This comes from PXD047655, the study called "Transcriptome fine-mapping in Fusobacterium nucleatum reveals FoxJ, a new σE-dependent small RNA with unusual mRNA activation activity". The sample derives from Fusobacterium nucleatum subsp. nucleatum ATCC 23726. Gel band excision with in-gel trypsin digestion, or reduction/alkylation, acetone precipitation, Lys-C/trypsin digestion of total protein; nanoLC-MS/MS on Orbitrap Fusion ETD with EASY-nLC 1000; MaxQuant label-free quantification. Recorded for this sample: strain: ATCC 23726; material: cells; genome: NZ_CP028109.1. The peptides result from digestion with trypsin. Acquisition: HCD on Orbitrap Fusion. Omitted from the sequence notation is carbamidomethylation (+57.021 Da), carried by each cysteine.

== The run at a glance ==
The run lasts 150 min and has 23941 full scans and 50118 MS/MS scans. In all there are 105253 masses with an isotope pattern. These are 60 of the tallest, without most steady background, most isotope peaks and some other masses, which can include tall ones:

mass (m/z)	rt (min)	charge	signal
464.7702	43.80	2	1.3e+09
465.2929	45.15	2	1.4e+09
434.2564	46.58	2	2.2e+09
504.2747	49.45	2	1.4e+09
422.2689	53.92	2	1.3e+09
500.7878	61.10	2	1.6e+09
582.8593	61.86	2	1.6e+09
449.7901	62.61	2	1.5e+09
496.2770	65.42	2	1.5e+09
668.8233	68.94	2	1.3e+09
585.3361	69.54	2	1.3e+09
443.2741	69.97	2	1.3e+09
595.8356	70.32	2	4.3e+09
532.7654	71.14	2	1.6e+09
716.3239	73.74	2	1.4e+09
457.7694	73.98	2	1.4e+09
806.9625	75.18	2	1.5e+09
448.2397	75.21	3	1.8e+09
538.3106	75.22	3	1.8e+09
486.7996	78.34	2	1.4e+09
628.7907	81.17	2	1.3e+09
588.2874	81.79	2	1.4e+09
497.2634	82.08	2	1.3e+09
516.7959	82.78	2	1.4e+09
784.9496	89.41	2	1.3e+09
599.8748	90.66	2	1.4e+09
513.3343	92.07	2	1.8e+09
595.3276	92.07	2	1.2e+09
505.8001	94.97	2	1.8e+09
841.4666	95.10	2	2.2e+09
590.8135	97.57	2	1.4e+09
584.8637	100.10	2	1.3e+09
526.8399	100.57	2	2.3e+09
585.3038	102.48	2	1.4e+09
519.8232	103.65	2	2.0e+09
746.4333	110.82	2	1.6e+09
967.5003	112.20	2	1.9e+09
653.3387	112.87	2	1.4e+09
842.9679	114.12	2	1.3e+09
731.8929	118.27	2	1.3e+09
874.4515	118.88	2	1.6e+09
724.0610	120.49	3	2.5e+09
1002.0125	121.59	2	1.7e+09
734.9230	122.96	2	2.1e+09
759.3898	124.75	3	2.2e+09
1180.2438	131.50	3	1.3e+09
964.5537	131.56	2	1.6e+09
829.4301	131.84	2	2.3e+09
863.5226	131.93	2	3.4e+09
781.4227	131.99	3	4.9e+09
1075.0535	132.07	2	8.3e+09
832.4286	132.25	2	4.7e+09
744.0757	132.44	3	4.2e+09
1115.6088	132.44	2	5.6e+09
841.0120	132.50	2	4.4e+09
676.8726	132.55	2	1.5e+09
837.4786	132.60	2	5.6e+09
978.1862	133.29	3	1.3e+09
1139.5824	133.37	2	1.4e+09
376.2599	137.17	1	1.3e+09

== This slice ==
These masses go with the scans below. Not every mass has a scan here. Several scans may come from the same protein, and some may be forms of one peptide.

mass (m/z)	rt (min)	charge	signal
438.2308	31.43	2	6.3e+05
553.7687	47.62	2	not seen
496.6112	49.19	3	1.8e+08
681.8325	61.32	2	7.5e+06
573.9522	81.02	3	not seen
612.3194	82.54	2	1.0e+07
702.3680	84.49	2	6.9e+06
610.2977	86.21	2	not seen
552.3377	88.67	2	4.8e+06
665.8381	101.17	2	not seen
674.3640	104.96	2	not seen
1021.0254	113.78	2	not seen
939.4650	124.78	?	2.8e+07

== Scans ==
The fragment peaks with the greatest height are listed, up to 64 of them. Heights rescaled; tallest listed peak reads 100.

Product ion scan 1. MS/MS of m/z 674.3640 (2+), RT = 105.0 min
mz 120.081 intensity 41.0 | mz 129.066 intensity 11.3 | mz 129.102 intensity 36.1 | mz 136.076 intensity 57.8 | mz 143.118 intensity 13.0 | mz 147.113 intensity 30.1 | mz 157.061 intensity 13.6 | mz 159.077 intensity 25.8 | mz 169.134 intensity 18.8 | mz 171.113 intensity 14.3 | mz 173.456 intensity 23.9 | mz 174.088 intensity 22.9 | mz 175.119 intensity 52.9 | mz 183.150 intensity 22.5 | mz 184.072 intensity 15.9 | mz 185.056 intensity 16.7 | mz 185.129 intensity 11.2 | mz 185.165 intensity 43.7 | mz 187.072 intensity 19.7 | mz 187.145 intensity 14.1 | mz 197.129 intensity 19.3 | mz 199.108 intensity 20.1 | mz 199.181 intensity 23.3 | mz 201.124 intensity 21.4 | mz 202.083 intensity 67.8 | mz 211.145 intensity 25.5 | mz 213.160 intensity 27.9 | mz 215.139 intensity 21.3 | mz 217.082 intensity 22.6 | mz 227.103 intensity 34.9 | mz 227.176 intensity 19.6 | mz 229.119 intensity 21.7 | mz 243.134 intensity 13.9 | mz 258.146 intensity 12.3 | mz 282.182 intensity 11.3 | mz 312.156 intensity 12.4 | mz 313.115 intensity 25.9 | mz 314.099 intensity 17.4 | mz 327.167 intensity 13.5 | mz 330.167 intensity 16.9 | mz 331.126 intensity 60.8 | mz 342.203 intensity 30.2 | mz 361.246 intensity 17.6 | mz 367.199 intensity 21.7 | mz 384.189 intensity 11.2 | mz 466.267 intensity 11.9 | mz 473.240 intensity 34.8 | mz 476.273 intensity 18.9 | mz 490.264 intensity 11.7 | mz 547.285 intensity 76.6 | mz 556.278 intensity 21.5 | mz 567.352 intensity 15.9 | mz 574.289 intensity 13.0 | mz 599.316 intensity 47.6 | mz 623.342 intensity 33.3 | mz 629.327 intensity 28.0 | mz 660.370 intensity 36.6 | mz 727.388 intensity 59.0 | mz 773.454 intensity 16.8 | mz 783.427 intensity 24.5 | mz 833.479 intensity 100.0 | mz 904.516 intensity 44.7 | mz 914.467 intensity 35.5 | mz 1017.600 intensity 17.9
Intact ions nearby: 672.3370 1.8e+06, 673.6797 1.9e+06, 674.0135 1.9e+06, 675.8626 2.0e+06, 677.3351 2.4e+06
Fragment assignments:
120.08 → imm F
129.10 → y(1)-H2O+
147.11 → y(1)+
174.09 → a(2)+
184.07 → b(2)-H2O+
185.06 → b(2)-NH3+
202.08 → b(2)+
282.18 → internal LAP
312.16 → internal SEL-H2O
313.12 → b(3)-H2O+
314.10 → b(3)-NH3+
330.17 → internal SEL
331.13 → b(3)+
361.25 → y(3)+
473.24 → internal PLFD
476.27 → y(4)+
574.29 → internal PLFDT
623.34 → y(5)+
833.48 → y(7)+
904.52 → y(8)+
1017.60 → y(9)+
Candidate sequences:
1) NSELAPLFDTLK, very strong, 99%
From: TIGR02687 family protein (HMPREF0397_1327, D5RDP2)

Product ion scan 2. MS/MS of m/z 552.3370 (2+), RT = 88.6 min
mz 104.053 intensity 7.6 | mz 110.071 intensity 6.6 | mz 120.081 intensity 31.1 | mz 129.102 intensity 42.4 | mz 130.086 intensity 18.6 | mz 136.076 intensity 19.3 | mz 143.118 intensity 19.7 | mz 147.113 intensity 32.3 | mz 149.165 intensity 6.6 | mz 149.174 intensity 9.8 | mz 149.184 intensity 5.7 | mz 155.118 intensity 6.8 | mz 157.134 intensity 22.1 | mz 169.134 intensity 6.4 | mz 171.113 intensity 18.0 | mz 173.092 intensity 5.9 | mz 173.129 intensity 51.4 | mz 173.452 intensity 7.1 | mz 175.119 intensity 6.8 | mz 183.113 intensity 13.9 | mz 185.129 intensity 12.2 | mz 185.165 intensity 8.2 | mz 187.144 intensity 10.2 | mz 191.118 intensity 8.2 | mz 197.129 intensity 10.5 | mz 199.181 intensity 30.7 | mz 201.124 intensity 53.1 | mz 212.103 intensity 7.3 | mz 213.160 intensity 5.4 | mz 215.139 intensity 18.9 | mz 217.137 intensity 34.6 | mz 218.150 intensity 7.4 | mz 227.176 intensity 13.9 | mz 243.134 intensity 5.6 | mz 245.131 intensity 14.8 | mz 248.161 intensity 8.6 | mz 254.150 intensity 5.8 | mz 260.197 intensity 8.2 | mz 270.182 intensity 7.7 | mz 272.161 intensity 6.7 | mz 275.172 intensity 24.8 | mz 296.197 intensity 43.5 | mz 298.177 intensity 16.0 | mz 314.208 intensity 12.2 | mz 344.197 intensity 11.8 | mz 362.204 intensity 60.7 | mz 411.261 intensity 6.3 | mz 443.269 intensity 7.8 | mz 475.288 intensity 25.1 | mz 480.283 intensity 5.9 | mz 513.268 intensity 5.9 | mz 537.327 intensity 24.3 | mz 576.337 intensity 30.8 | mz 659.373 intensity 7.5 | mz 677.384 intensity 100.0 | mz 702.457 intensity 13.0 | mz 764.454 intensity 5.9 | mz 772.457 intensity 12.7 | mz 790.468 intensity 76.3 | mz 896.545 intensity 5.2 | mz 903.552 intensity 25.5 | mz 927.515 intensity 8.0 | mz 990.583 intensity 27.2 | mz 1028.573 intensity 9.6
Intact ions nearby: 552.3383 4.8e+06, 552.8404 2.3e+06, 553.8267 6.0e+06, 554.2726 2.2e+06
Fragment assignments:
129.10 → y(1)-H2O+
130.09 → y(1)-NH3+
147.11 → y(1)+
173.13 → a(2)+
183.11 → b(2)-H2O+
187.14 → internal LT-CO
197.13 → internal LT-H2O
199.18 → internal IL-CO
201.12 → b(2)+
215.14 → internal LT
218.15 → y(2)+
227.18 → internal IL
275.17 → y(3)+
296.20 → b(3)-H2O+
314.21 → b(3)+
344.20 → y(4)-H2O+
362.20 → y(4)+
475.29 → y(5)+
576.34 → y(6)+
659.37 → y(7)-H2O+
677.38 → y(7)+
772.46 → y(8)-H2O+
790.47 → y(8)+
903.55 → y(9)+
990.58 → y(10)+
Candidate sequences:
1) LSILTTISGAK, very strong, 99%
From: TIGR02687 family protein (HMPREF0397_1327, D5RDP2)

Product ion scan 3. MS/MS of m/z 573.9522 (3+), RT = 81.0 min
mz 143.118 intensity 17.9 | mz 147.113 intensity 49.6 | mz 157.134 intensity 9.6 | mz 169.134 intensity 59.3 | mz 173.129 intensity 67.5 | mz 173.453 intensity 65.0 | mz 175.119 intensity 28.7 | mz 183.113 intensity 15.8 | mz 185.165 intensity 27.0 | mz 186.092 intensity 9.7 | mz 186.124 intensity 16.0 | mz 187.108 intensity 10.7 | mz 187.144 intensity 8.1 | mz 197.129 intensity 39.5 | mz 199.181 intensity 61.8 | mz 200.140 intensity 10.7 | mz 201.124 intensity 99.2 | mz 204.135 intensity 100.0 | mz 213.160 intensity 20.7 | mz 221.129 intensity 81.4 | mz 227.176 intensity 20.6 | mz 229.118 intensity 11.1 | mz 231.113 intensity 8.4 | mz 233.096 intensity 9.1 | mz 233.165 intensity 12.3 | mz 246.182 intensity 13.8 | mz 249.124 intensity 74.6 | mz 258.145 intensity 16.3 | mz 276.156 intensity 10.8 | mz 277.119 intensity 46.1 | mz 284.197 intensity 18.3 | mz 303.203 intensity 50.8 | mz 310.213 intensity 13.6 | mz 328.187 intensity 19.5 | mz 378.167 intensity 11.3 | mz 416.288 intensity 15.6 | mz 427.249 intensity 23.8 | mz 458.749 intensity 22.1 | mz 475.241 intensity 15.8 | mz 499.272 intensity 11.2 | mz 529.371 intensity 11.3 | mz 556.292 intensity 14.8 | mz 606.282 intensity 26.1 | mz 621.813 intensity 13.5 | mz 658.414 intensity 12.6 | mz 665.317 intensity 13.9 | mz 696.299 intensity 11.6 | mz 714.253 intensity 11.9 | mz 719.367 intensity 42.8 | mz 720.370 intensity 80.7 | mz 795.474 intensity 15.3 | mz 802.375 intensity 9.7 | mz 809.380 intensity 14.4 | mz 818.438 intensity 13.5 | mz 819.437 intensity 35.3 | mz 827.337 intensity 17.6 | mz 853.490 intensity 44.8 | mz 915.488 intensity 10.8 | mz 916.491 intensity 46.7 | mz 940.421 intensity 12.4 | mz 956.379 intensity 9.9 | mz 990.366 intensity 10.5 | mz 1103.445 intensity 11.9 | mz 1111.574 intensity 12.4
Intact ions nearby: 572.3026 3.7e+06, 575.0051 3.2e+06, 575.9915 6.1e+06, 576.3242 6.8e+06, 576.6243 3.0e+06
Fragment assignments: no ion series assigned
Candidate sequences: no confident match
A peptide near this m/z would explain some peaks: VTFEMDSNHELIVGK [z=3] - y(1)+ 147.11, b(2)+ 201.12, y(2)+ 204.14, y(3)+ 303.20, y(4)+ 416.29, y(5)+ 529.37, y(6)+ 658.41, y(7)+ 795.47, y(10)+ 1111.57

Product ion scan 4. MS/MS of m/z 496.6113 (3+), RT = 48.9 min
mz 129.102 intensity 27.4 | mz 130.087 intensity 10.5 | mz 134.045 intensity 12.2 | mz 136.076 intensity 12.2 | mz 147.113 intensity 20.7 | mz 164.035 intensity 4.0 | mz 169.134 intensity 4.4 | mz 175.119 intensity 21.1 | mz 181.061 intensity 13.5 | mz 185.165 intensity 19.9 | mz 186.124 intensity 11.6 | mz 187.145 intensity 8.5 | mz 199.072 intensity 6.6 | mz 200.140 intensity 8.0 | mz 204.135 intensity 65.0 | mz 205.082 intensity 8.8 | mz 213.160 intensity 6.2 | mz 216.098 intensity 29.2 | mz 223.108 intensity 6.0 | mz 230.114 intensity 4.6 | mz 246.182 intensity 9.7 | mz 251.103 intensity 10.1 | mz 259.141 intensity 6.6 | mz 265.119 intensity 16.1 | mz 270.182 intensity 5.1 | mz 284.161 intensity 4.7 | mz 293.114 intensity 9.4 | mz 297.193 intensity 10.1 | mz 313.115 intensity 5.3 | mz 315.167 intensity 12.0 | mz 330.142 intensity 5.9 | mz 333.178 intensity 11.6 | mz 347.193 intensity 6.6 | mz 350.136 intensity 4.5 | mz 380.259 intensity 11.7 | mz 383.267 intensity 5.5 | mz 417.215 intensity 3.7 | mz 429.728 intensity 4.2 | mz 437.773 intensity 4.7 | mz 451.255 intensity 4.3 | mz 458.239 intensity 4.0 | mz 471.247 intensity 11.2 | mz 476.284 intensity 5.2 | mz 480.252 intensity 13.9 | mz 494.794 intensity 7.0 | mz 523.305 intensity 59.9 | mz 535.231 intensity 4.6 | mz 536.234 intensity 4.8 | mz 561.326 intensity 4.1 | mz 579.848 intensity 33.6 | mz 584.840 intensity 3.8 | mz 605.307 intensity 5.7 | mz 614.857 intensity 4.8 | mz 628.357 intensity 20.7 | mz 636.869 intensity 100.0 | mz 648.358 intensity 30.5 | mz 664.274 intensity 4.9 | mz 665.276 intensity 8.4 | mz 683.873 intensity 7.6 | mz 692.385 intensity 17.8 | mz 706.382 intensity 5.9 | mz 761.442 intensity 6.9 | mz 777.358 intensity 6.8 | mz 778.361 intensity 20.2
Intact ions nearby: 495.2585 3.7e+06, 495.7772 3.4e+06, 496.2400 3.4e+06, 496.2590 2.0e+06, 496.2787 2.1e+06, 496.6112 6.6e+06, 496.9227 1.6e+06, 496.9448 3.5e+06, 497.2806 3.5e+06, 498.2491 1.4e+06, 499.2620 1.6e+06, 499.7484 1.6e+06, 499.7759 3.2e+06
Fragment assignments: no ion series assigned
Candidate sequences: unassigned
A peptide near this m/z would explain some peaks: AGTISTLAEK [z=2] - y(1)+ 147.11, b(3)+ 230.11, y(3)+ 347.19, y(5)+ 561.33, y(6)+ 648.36, y(7)+ 761.44

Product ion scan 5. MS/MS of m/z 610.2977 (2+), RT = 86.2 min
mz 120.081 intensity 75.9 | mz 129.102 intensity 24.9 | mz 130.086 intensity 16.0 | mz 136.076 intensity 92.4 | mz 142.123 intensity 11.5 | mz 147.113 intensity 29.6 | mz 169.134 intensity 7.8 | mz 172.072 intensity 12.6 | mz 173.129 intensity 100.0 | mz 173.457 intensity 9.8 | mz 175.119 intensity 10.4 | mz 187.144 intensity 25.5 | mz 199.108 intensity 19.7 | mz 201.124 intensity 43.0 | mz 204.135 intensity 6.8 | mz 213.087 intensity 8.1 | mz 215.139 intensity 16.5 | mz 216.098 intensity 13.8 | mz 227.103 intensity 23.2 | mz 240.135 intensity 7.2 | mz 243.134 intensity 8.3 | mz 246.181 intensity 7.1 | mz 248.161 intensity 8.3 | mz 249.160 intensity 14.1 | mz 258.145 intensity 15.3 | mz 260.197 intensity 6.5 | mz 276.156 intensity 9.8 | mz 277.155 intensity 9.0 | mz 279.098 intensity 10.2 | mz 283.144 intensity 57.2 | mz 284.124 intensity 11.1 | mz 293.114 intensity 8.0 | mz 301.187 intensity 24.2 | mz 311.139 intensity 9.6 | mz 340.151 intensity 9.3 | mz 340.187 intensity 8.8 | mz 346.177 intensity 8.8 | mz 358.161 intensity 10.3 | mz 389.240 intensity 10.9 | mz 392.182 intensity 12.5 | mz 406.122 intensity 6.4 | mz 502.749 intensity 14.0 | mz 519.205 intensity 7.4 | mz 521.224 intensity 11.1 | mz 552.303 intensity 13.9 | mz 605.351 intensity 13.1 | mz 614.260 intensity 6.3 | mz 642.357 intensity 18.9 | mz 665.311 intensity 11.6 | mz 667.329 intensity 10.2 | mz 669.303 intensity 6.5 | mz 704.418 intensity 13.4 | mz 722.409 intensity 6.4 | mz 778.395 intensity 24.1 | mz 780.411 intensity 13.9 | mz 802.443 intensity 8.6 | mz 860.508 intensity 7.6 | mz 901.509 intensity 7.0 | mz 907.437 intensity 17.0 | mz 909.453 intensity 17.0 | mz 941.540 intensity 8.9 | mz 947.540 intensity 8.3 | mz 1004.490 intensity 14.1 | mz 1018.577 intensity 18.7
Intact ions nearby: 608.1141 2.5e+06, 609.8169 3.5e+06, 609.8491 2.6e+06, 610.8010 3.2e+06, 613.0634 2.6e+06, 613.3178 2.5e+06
Fragment assignments:
120.08 → imm F
129.10 → y(1)-H2O+
130.09 → y(1)-NH3+
136.08 → imm Y
147.11 → y(1)+
258.15 → y(2)-H2O+
276.16 → y(2)+
283.14 → a(2)+
311.14 → b(2)+
340.15 → internal EID-H2O
358.16 → internal EID
389.24 → y(3)+
392.18 → internal IDY
521.22 → internal YEID
552.30 → y(4)+
667.33 → y(5)+
780.41 → y(6)+
909.45 → y(7)+
Candidate sequences:
1) FYEIDYLEK, very strong, 99%
From: TIGR02687 family protein (HMPREF0397_1327, D5RDP2)

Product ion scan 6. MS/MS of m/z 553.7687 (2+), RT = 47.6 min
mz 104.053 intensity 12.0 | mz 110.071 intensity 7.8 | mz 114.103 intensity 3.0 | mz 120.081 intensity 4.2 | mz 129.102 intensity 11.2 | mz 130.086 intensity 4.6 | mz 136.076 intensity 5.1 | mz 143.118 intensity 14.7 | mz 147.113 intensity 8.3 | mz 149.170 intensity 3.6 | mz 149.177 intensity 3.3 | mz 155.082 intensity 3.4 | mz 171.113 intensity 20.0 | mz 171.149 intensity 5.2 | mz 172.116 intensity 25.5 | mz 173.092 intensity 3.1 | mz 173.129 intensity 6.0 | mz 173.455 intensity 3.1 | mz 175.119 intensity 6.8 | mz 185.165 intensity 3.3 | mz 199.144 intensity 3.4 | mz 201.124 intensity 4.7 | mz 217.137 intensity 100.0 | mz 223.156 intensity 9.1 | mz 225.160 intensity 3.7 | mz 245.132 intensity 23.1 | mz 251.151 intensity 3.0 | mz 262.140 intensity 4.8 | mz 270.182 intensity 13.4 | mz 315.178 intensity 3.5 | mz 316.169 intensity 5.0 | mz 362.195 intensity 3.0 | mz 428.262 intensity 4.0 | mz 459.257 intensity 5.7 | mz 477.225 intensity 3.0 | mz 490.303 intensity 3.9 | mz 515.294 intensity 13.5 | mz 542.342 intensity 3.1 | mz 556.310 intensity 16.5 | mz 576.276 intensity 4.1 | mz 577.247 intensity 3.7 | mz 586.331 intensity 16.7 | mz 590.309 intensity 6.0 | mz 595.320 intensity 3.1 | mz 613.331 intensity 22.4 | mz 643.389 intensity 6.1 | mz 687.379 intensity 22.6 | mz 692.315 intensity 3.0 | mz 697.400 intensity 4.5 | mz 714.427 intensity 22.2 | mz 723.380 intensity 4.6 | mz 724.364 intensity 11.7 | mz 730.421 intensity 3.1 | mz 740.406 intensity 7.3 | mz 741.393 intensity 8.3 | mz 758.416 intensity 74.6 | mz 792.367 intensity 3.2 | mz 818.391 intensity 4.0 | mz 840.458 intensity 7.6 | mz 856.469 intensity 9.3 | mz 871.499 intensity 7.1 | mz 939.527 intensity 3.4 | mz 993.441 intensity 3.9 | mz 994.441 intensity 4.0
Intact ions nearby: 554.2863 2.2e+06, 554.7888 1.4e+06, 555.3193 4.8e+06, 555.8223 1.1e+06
Fragment assignments:
104.05 → imm M
173.13 → a(2)+
175.12 → y(1)+
201.12 → b(2)+
477.23 → y(4)+
590.31 → y(5)+
792.37 → y(7)+
993.44 → y(9)+
994.44 → y(9)+ iso1
Candidate sequences:
1) ISNSDLGMNR, strong, 90%
From: Chromosomal replication initiator DnaA (HMPREF0397_1509, D5RE74)

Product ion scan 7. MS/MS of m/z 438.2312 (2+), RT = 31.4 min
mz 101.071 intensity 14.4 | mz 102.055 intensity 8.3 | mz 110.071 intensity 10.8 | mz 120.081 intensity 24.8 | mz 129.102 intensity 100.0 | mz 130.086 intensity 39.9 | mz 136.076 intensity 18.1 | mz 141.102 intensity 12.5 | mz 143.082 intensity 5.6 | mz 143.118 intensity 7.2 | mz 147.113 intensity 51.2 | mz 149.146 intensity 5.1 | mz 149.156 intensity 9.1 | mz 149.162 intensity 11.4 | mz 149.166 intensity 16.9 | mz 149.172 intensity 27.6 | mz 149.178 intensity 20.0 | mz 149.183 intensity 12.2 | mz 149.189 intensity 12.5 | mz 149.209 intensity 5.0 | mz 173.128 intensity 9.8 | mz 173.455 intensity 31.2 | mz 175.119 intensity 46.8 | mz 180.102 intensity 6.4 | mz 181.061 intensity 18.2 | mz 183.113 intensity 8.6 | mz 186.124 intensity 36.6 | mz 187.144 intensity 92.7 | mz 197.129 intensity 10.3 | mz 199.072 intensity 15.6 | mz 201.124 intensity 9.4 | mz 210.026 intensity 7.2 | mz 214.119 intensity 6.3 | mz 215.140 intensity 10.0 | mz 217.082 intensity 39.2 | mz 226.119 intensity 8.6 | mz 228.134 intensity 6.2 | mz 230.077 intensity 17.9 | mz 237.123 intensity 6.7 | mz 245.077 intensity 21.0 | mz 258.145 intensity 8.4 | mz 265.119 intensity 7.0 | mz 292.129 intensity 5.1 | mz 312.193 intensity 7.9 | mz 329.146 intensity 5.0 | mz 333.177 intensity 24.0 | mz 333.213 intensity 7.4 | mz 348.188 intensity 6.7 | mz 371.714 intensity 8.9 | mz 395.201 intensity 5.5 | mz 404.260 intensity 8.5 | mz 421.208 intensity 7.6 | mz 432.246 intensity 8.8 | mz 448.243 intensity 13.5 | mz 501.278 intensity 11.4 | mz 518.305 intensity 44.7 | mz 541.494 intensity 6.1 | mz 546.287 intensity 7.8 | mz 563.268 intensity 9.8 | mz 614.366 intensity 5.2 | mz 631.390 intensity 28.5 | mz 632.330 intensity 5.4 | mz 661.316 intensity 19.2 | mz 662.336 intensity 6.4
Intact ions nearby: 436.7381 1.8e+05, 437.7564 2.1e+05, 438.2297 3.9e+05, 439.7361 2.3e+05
Fragment assignments:
102.06 → imm E
129.10 → y(1)-H2O+
130.09 → y(1)-NH3+
147.11 → y(1)+
187.14 → a(2)+
197.13 → b(2)-H2O+
215.14 → b(2)+
258.15 → y(2)-H2O+
329.15 → internal DNV
333.18 → y(3)+
432.25 → y(4)+
546.29 → y(5)+
661.32 → y(6)+
Candidate sequences:
1) TIDNVGEK, strong, 90%
From: Chromosomal replication initiator DnaA (HMPREF0397_1509, D5RE74)

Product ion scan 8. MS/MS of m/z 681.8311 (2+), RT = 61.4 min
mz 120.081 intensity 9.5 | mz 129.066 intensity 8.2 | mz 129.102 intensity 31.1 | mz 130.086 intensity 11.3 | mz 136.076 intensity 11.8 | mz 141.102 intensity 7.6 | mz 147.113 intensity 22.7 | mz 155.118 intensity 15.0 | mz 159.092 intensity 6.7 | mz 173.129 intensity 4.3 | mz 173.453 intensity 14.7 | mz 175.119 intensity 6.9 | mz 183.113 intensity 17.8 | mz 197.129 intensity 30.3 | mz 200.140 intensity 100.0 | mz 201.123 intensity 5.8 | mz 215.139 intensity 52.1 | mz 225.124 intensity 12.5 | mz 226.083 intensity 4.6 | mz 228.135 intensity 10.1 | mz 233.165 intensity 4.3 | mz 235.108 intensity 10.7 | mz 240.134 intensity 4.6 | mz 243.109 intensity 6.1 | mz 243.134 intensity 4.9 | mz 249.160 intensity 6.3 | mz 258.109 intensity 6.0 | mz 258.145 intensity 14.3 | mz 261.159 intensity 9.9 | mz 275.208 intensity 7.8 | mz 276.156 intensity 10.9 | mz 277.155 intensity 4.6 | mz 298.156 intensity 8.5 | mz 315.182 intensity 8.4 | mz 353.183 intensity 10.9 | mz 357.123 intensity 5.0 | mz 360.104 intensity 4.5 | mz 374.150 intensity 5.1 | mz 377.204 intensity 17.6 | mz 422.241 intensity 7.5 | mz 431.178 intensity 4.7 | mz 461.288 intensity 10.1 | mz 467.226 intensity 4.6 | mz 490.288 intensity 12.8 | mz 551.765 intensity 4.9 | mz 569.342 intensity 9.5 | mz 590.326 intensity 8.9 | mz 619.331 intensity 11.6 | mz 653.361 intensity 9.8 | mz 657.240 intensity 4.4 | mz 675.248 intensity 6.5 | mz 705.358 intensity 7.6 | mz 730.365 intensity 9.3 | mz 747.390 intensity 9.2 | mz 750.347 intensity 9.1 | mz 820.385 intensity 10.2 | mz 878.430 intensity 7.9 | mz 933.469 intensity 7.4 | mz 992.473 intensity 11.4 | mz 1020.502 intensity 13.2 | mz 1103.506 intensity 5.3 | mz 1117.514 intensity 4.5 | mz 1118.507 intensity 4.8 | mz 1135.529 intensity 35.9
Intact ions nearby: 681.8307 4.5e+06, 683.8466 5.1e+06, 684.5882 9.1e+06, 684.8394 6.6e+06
Fragment assignments:
129.10 → y(1)-H2O+
130.09 → y(1)-NH3+
147.11 → y(1)+
215.14 → a(2)+
225.12 → b(2)-H2O+
243.13 → b(2)+
258.15 → y(2)-H2O+
276.16 → y(2)+
353.18 → b(3)-H2O+
374.15 → internal QNM
377.20 → y(3)+
467.23 → b(4)-H2O+
490.29 → y(4)+
551.77 → y(9)-H2O++
619.33 → y(5)+
730.37 → y(6)-NH3+
747.39 → y(6)+
878.43 → y(7)+
992.47 → y(8)+
1103.51 → y(9)-NH3+
Candidate sequences:
1) EIQNMQELTEK, very strong, 99%
From: histidine kinase (HMPREF0397_0440, D5RB55)
Apparently also in the isolation window: NINSLDDEWKK [z=2] - b(2)+ 228.14, y(2)+ 275.21, y(3)+ 461.29, y(5)+ 705.36, y(6)+ 820.39, y(7)+ 933.47, y(8)+ 1020.50

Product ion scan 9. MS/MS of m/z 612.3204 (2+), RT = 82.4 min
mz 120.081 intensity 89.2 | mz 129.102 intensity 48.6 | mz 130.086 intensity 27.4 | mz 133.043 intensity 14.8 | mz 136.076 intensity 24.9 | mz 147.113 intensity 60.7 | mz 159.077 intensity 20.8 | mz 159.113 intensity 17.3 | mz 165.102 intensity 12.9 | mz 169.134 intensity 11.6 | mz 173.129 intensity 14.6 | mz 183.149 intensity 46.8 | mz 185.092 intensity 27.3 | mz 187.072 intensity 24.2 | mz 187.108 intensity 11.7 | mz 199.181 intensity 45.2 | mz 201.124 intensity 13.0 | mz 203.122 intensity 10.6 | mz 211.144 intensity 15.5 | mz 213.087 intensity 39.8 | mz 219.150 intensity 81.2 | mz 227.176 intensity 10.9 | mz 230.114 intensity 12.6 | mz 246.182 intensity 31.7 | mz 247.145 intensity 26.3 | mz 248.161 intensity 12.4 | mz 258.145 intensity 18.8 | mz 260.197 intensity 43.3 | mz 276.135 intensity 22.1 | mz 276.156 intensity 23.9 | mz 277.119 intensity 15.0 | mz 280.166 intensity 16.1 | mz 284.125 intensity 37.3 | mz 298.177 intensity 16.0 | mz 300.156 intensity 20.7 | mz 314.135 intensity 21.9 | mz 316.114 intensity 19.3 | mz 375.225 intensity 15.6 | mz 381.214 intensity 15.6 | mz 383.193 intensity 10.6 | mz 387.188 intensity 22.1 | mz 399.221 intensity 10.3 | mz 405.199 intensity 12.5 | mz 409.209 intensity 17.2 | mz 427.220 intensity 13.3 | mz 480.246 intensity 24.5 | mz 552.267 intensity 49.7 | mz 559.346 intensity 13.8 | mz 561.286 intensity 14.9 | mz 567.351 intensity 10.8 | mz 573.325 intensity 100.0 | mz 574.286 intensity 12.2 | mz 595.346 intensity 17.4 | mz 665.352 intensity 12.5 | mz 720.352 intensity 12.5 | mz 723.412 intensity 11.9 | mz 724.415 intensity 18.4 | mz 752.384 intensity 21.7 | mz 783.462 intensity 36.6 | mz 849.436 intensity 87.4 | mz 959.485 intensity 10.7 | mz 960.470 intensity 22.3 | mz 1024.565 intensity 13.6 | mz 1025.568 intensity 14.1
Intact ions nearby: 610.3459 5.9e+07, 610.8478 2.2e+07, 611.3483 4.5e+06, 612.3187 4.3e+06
Fragment assignments:
120.08 → imm F
129.10 → y(1)-H2O+
130.09 → y(1)-NH3+
147.11 → y(1)+
219.15 → a(2)+
247.15 → b(2)+
258.15 → y(2)-H2O+
276.16 → y(2)+
280.17 → internal PSI-H2O
298.18 → internal PSI
387.19 → y(3)-H2O+
405.20 → y(3)+
480.25 → y(8)-H2O++
552.27 → y(4)+
574.29 → internal PSIFE
665.35 → y(5)+
752.38 → y(6)+
849.44 → y(7)+
959.49 → y(8)-H2O+
960.47 → y(8)-NH3+
Candidate sequences:
1) VFQPSIFEEK, very strong, 99%
From: Chromosomal replication initiator DnaA (HMPREF0397_1509, D5RE74)

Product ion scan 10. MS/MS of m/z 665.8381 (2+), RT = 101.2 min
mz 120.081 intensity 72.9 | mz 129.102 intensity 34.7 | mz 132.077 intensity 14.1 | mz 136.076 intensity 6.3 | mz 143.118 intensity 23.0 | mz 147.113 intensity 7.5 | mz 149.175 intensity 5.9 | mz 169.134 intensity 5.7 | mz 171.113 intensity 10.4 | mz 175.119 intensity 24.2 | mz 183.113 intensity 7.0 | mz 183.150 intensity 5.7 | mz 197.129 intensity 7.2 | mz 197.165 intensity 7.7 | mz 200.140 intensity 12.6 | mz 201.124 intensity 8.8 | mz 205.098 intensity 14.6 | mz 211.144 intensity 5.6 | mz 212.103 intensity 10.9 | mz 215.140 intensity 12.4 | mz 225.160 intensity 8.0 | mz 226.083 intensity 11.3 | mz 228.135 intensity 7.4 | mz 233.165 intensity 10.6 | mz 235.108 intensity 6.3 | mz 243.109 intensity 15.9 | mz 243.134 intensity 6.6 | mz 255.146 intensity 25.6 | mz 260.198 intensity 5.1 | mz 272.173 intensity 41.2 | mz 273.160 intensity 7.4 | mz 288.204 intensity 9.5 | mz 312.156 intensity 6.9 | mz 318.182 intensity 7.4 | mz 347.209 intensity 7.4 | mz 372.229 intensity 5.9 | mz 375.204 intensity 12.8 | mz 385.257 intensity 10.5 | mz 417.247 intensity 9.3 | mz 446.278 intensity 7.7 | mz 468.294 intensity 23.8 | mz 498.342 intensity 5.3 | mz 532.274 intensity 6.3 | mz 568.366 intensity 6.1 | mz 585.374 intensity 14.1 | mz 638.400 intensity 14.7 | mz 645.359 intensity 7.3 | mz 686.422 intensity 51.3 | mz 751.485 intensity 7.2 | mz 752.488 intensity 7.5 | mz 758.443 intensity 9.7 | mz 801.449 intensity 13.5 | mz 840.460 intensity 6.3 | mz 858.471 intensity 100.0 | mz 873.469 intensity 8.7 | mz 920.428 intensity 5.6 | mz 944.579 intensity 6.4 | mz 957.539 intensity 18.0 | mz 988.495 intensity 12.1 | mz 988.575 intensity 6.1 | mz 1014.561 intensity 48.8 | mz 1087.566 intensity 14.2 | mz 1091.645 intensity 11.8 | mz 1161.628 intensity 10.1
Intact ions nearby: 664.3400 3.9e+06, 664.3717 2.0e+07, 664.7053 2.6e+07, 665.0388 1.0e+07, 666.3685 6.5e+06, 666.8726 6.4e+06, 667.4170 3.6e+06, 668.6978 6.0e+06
Fragment assignments:
175.12 → y(1)+
226.08 → b(2)-NH3+
243.11 → b(2)+
288.20 → y(2)+
417.25 → y(3)+
532.27 → y(4)+
645.36 → y(5)+
758.44 → y(6)+
873.47 → y(7)+
988.50 → y(8)+
1087.57 → y(9)+
Candidate sequences:
1) NQVDDLLDEIR via the M+1 peak, strong, 90%
From: UvrABC system protein B (uvrB, Q8RGR2)
Apparently also in the isolation window: GLFGVGDTSIIPR [z=2] - b(2)+ 171.11, y(2)+ 272.17, b(3)+ 318.18, b(4)+ 375.20, y(3)+ 385.26, y(4)+ 498.34, y(5)+ 585.37, y(6)+ 686.42, y(7)+ 801.45, y(8)+ 858.47, y(9)+ 957.54, y(10)+ 1014.56, y(11)+ 1161.63

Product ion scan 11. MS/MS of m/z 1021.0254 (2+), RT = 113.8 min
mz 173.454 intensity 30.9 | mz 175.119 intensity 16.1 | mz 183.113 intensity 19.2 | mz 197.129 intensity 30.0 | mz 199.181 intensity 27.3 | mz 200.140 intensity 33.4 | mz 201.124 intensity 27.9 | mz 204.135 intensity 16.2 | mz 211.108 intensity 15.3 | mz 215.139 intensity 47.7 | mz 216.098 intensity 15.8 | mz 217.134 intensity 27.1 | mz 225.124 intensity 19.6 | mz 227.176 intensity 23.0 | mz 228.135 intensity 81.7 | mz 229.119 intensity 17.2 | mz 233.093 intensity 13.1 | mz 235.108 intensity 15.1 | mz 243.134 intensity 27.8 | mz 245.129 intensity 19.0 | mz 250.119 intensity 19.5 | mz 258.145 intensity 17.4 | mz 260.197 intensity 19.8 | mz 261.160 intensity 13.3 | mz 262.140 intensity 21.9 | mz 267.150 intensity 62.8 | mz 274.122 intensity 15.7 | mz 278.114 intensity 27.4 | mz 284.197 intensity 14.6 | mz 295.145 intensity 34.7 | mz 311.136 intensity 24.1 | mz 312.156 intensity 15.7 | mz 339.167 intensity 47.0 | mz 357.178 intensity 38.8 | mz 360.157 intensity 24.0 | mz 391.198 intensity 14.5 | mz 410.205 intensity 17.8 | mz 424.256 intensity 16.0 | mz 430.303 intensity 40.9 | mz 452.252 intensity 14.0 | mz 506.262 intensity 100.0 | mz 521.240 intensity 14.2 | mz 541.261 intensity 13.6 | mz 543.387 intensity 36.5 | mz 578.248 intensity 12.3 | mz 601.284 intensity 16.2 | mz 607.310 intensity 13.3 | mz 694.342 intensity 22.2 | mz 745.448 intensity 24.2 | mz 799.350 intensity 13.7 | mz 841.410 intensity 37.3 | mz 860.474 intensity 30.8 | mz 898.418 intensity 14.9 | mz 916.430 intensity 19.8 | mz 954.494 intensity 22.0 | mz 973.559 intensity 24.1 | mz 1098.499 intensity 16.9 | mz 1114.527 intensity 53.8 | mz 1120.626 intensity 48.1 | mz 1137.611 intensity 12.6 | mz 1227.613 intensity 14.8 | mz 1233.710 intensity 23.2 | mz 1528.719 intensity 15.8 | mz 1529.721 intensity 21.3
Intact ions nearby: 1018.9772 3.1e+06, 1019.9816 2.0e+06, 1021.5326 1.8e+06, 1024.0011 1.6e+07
Fragment assignments:
200.14 → a(2)+
211.11 → b(2)-NH3+
228.14 → b(2)+
260.20 → y(2)+
284.20 → internal IGL
391.20 → b(3)+
430.30 → y(4)+
543.39 → y(5)+
745.45 → y(7)+
860.47 → y(8)+
973.56 → y(9)+
1120.63 → y(10)+
1233.71 → y(11)+
Candidate sequences:
1) INYNSSEIFIDSDIGLLK, very strong, 99%
From: histidine kinase (HMPREF0397_0440, D5RB55)

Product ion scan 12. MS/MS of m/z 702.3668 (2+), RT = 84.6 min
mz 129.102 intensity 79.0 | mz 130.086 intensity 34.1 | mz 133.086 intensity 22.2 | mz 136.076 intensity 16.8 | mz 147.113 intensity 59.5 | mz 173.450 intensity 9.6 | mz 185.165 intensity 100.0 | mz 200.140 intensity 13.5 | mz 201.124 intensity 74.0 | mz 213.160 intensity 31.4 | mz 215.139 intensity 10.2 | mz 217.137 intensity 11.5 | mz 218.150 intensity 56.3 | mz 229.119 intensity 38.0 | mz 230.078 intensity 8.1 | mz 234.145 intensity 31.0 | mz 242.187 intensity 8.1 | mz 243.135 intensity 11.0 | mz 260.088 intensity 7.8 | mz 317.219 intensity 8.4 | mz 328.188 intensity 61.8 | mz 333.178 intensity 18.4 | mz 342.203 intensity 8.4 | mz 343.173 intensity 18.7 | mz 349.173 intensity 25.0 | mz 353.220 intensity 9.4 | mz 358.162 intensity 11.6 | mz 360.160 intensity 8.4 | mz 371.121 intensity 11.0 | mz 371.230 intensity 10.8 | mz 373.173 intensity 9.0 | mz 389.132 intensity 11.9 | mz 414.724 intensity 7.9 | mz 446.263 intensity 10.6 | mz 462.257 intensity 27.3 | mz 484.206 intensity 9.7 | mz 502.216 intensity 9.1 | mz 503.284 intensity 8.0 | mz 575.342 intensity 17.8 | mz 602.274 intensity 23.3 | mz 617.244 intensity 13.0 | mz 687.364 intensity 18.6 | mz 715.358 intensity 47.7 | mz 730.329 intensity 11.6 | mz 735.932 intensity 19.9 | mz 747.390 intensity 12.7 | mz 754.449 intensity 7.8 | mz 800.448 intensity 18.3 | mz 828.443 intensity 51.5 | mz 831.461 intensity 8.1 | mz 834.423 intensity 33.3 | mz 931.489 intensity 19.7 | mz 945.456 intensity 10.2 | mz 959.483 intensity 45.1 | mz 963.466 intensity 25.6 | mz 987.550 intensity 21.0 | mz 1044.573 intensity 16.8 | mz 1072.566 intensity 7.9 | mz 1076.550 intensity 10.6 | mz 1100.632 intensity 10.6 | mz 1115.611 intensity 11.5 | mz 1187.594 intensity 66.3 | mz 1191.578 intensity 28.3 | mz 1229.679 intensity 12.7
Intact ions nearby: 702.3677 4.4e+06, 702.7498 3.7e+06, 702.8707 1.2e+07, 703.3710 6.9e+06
Fragment assignments:
129.10 → y(1)-H2O+
130.09 → y(1)-NH3+
147.11 → y(1)+
185.17 → a(2)+
213.16 → b(2)+
234.15 → y(2)+
260.09 → internal SGD
328.19 → b(3)+
342.20 → internal IDI
349.17 → y(3)+
358.16 → internal DIE
373.17 → internal SGDI
389.13 → internal ESGD
462.26 → y(4)+
575.34 → y(5)+
747.39 → y(7)+
834.42 → y(8)+
945.46 → y(9)-H2O+
963.47 → y(9)+
1076.55 → y(10)+
1191.58 → y(11)+
Candidate sequences:
1) VIDIESGDILDSK, very strong, 99%
From: TIGR02687 family protein (HMPREF0397_1327, D5RDP2)
Apparently also in the isolation window: RADVCILMLDAK [z=2] - y(2)+ 218.15, y(3)+ 333.18, b(3)+ 343.17, y(4)+ 446.26, b(5)+ 602.27, b(6)+ 715.36, b(7)+ 828.44, b(8)+ 959.48, b(9)+ 1072.57, b(10)+ 1187.59

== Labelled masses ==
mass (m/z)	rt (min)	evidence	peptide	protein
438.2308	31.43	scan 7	TIDNVGEK	Chromosomal replication initiator DnaA (D5RE74)
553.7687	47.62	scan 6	ISNSDLGMNR	Chromosomal replication initiator DnaA (D5RE74)
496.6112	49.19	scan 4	unknown	-
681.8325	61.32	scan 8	EIQNMQELTEK	histidine kinase (D5RB55)
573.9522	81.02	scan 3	unknown	-
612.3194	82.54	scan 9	VFQPSIFEEK	Chromosomal replication initiator DnaA (D5RE74)
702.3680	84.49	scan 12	VIDIESGDILDSK	TIGR02687 family protein (D5RDP2)
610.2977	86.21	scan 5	FYEIDYLEK	TIGR02687 family protein (D5RDP2)
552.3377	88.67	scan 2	LSILTTISGAK	TIGR02687 family protein (D5RDP2)
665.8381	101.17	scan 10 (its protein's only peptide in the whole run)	NQVDDLLDEIR via the M+1 peak	uvrB (rests on one peptide)
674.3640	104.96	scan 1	NSELAPLFDTLK	TIGR02687 family protein (D5RDP2)
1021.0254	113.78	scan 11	INYNSSEIFIDSDIGLLK	histidine kinase (D5RB55)
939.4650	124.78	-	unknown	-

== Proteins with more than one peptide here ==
- Scans 1, 2, 5 and 12: 4 peptides of TIGR02687 family protein (HMPREF0397_1327, D5RDP2). These scans cover residues 168-178, 406-417, 423-431 and 811-823 of its 837 residues.
- Scans 6, 7 and 9: 3 peptides of Chromosomal replication initiator DnaA (HMPREF0397_1509, D5RE74). These scans cover residues 122-131 and 537-554 of its 637 residues.
- Scans 8 and 11: 2 peptides of histidine kinase (HMPREF0397_0440, D5RB55). These scans cover residues 268-278 and 317-334 of its 434 residues.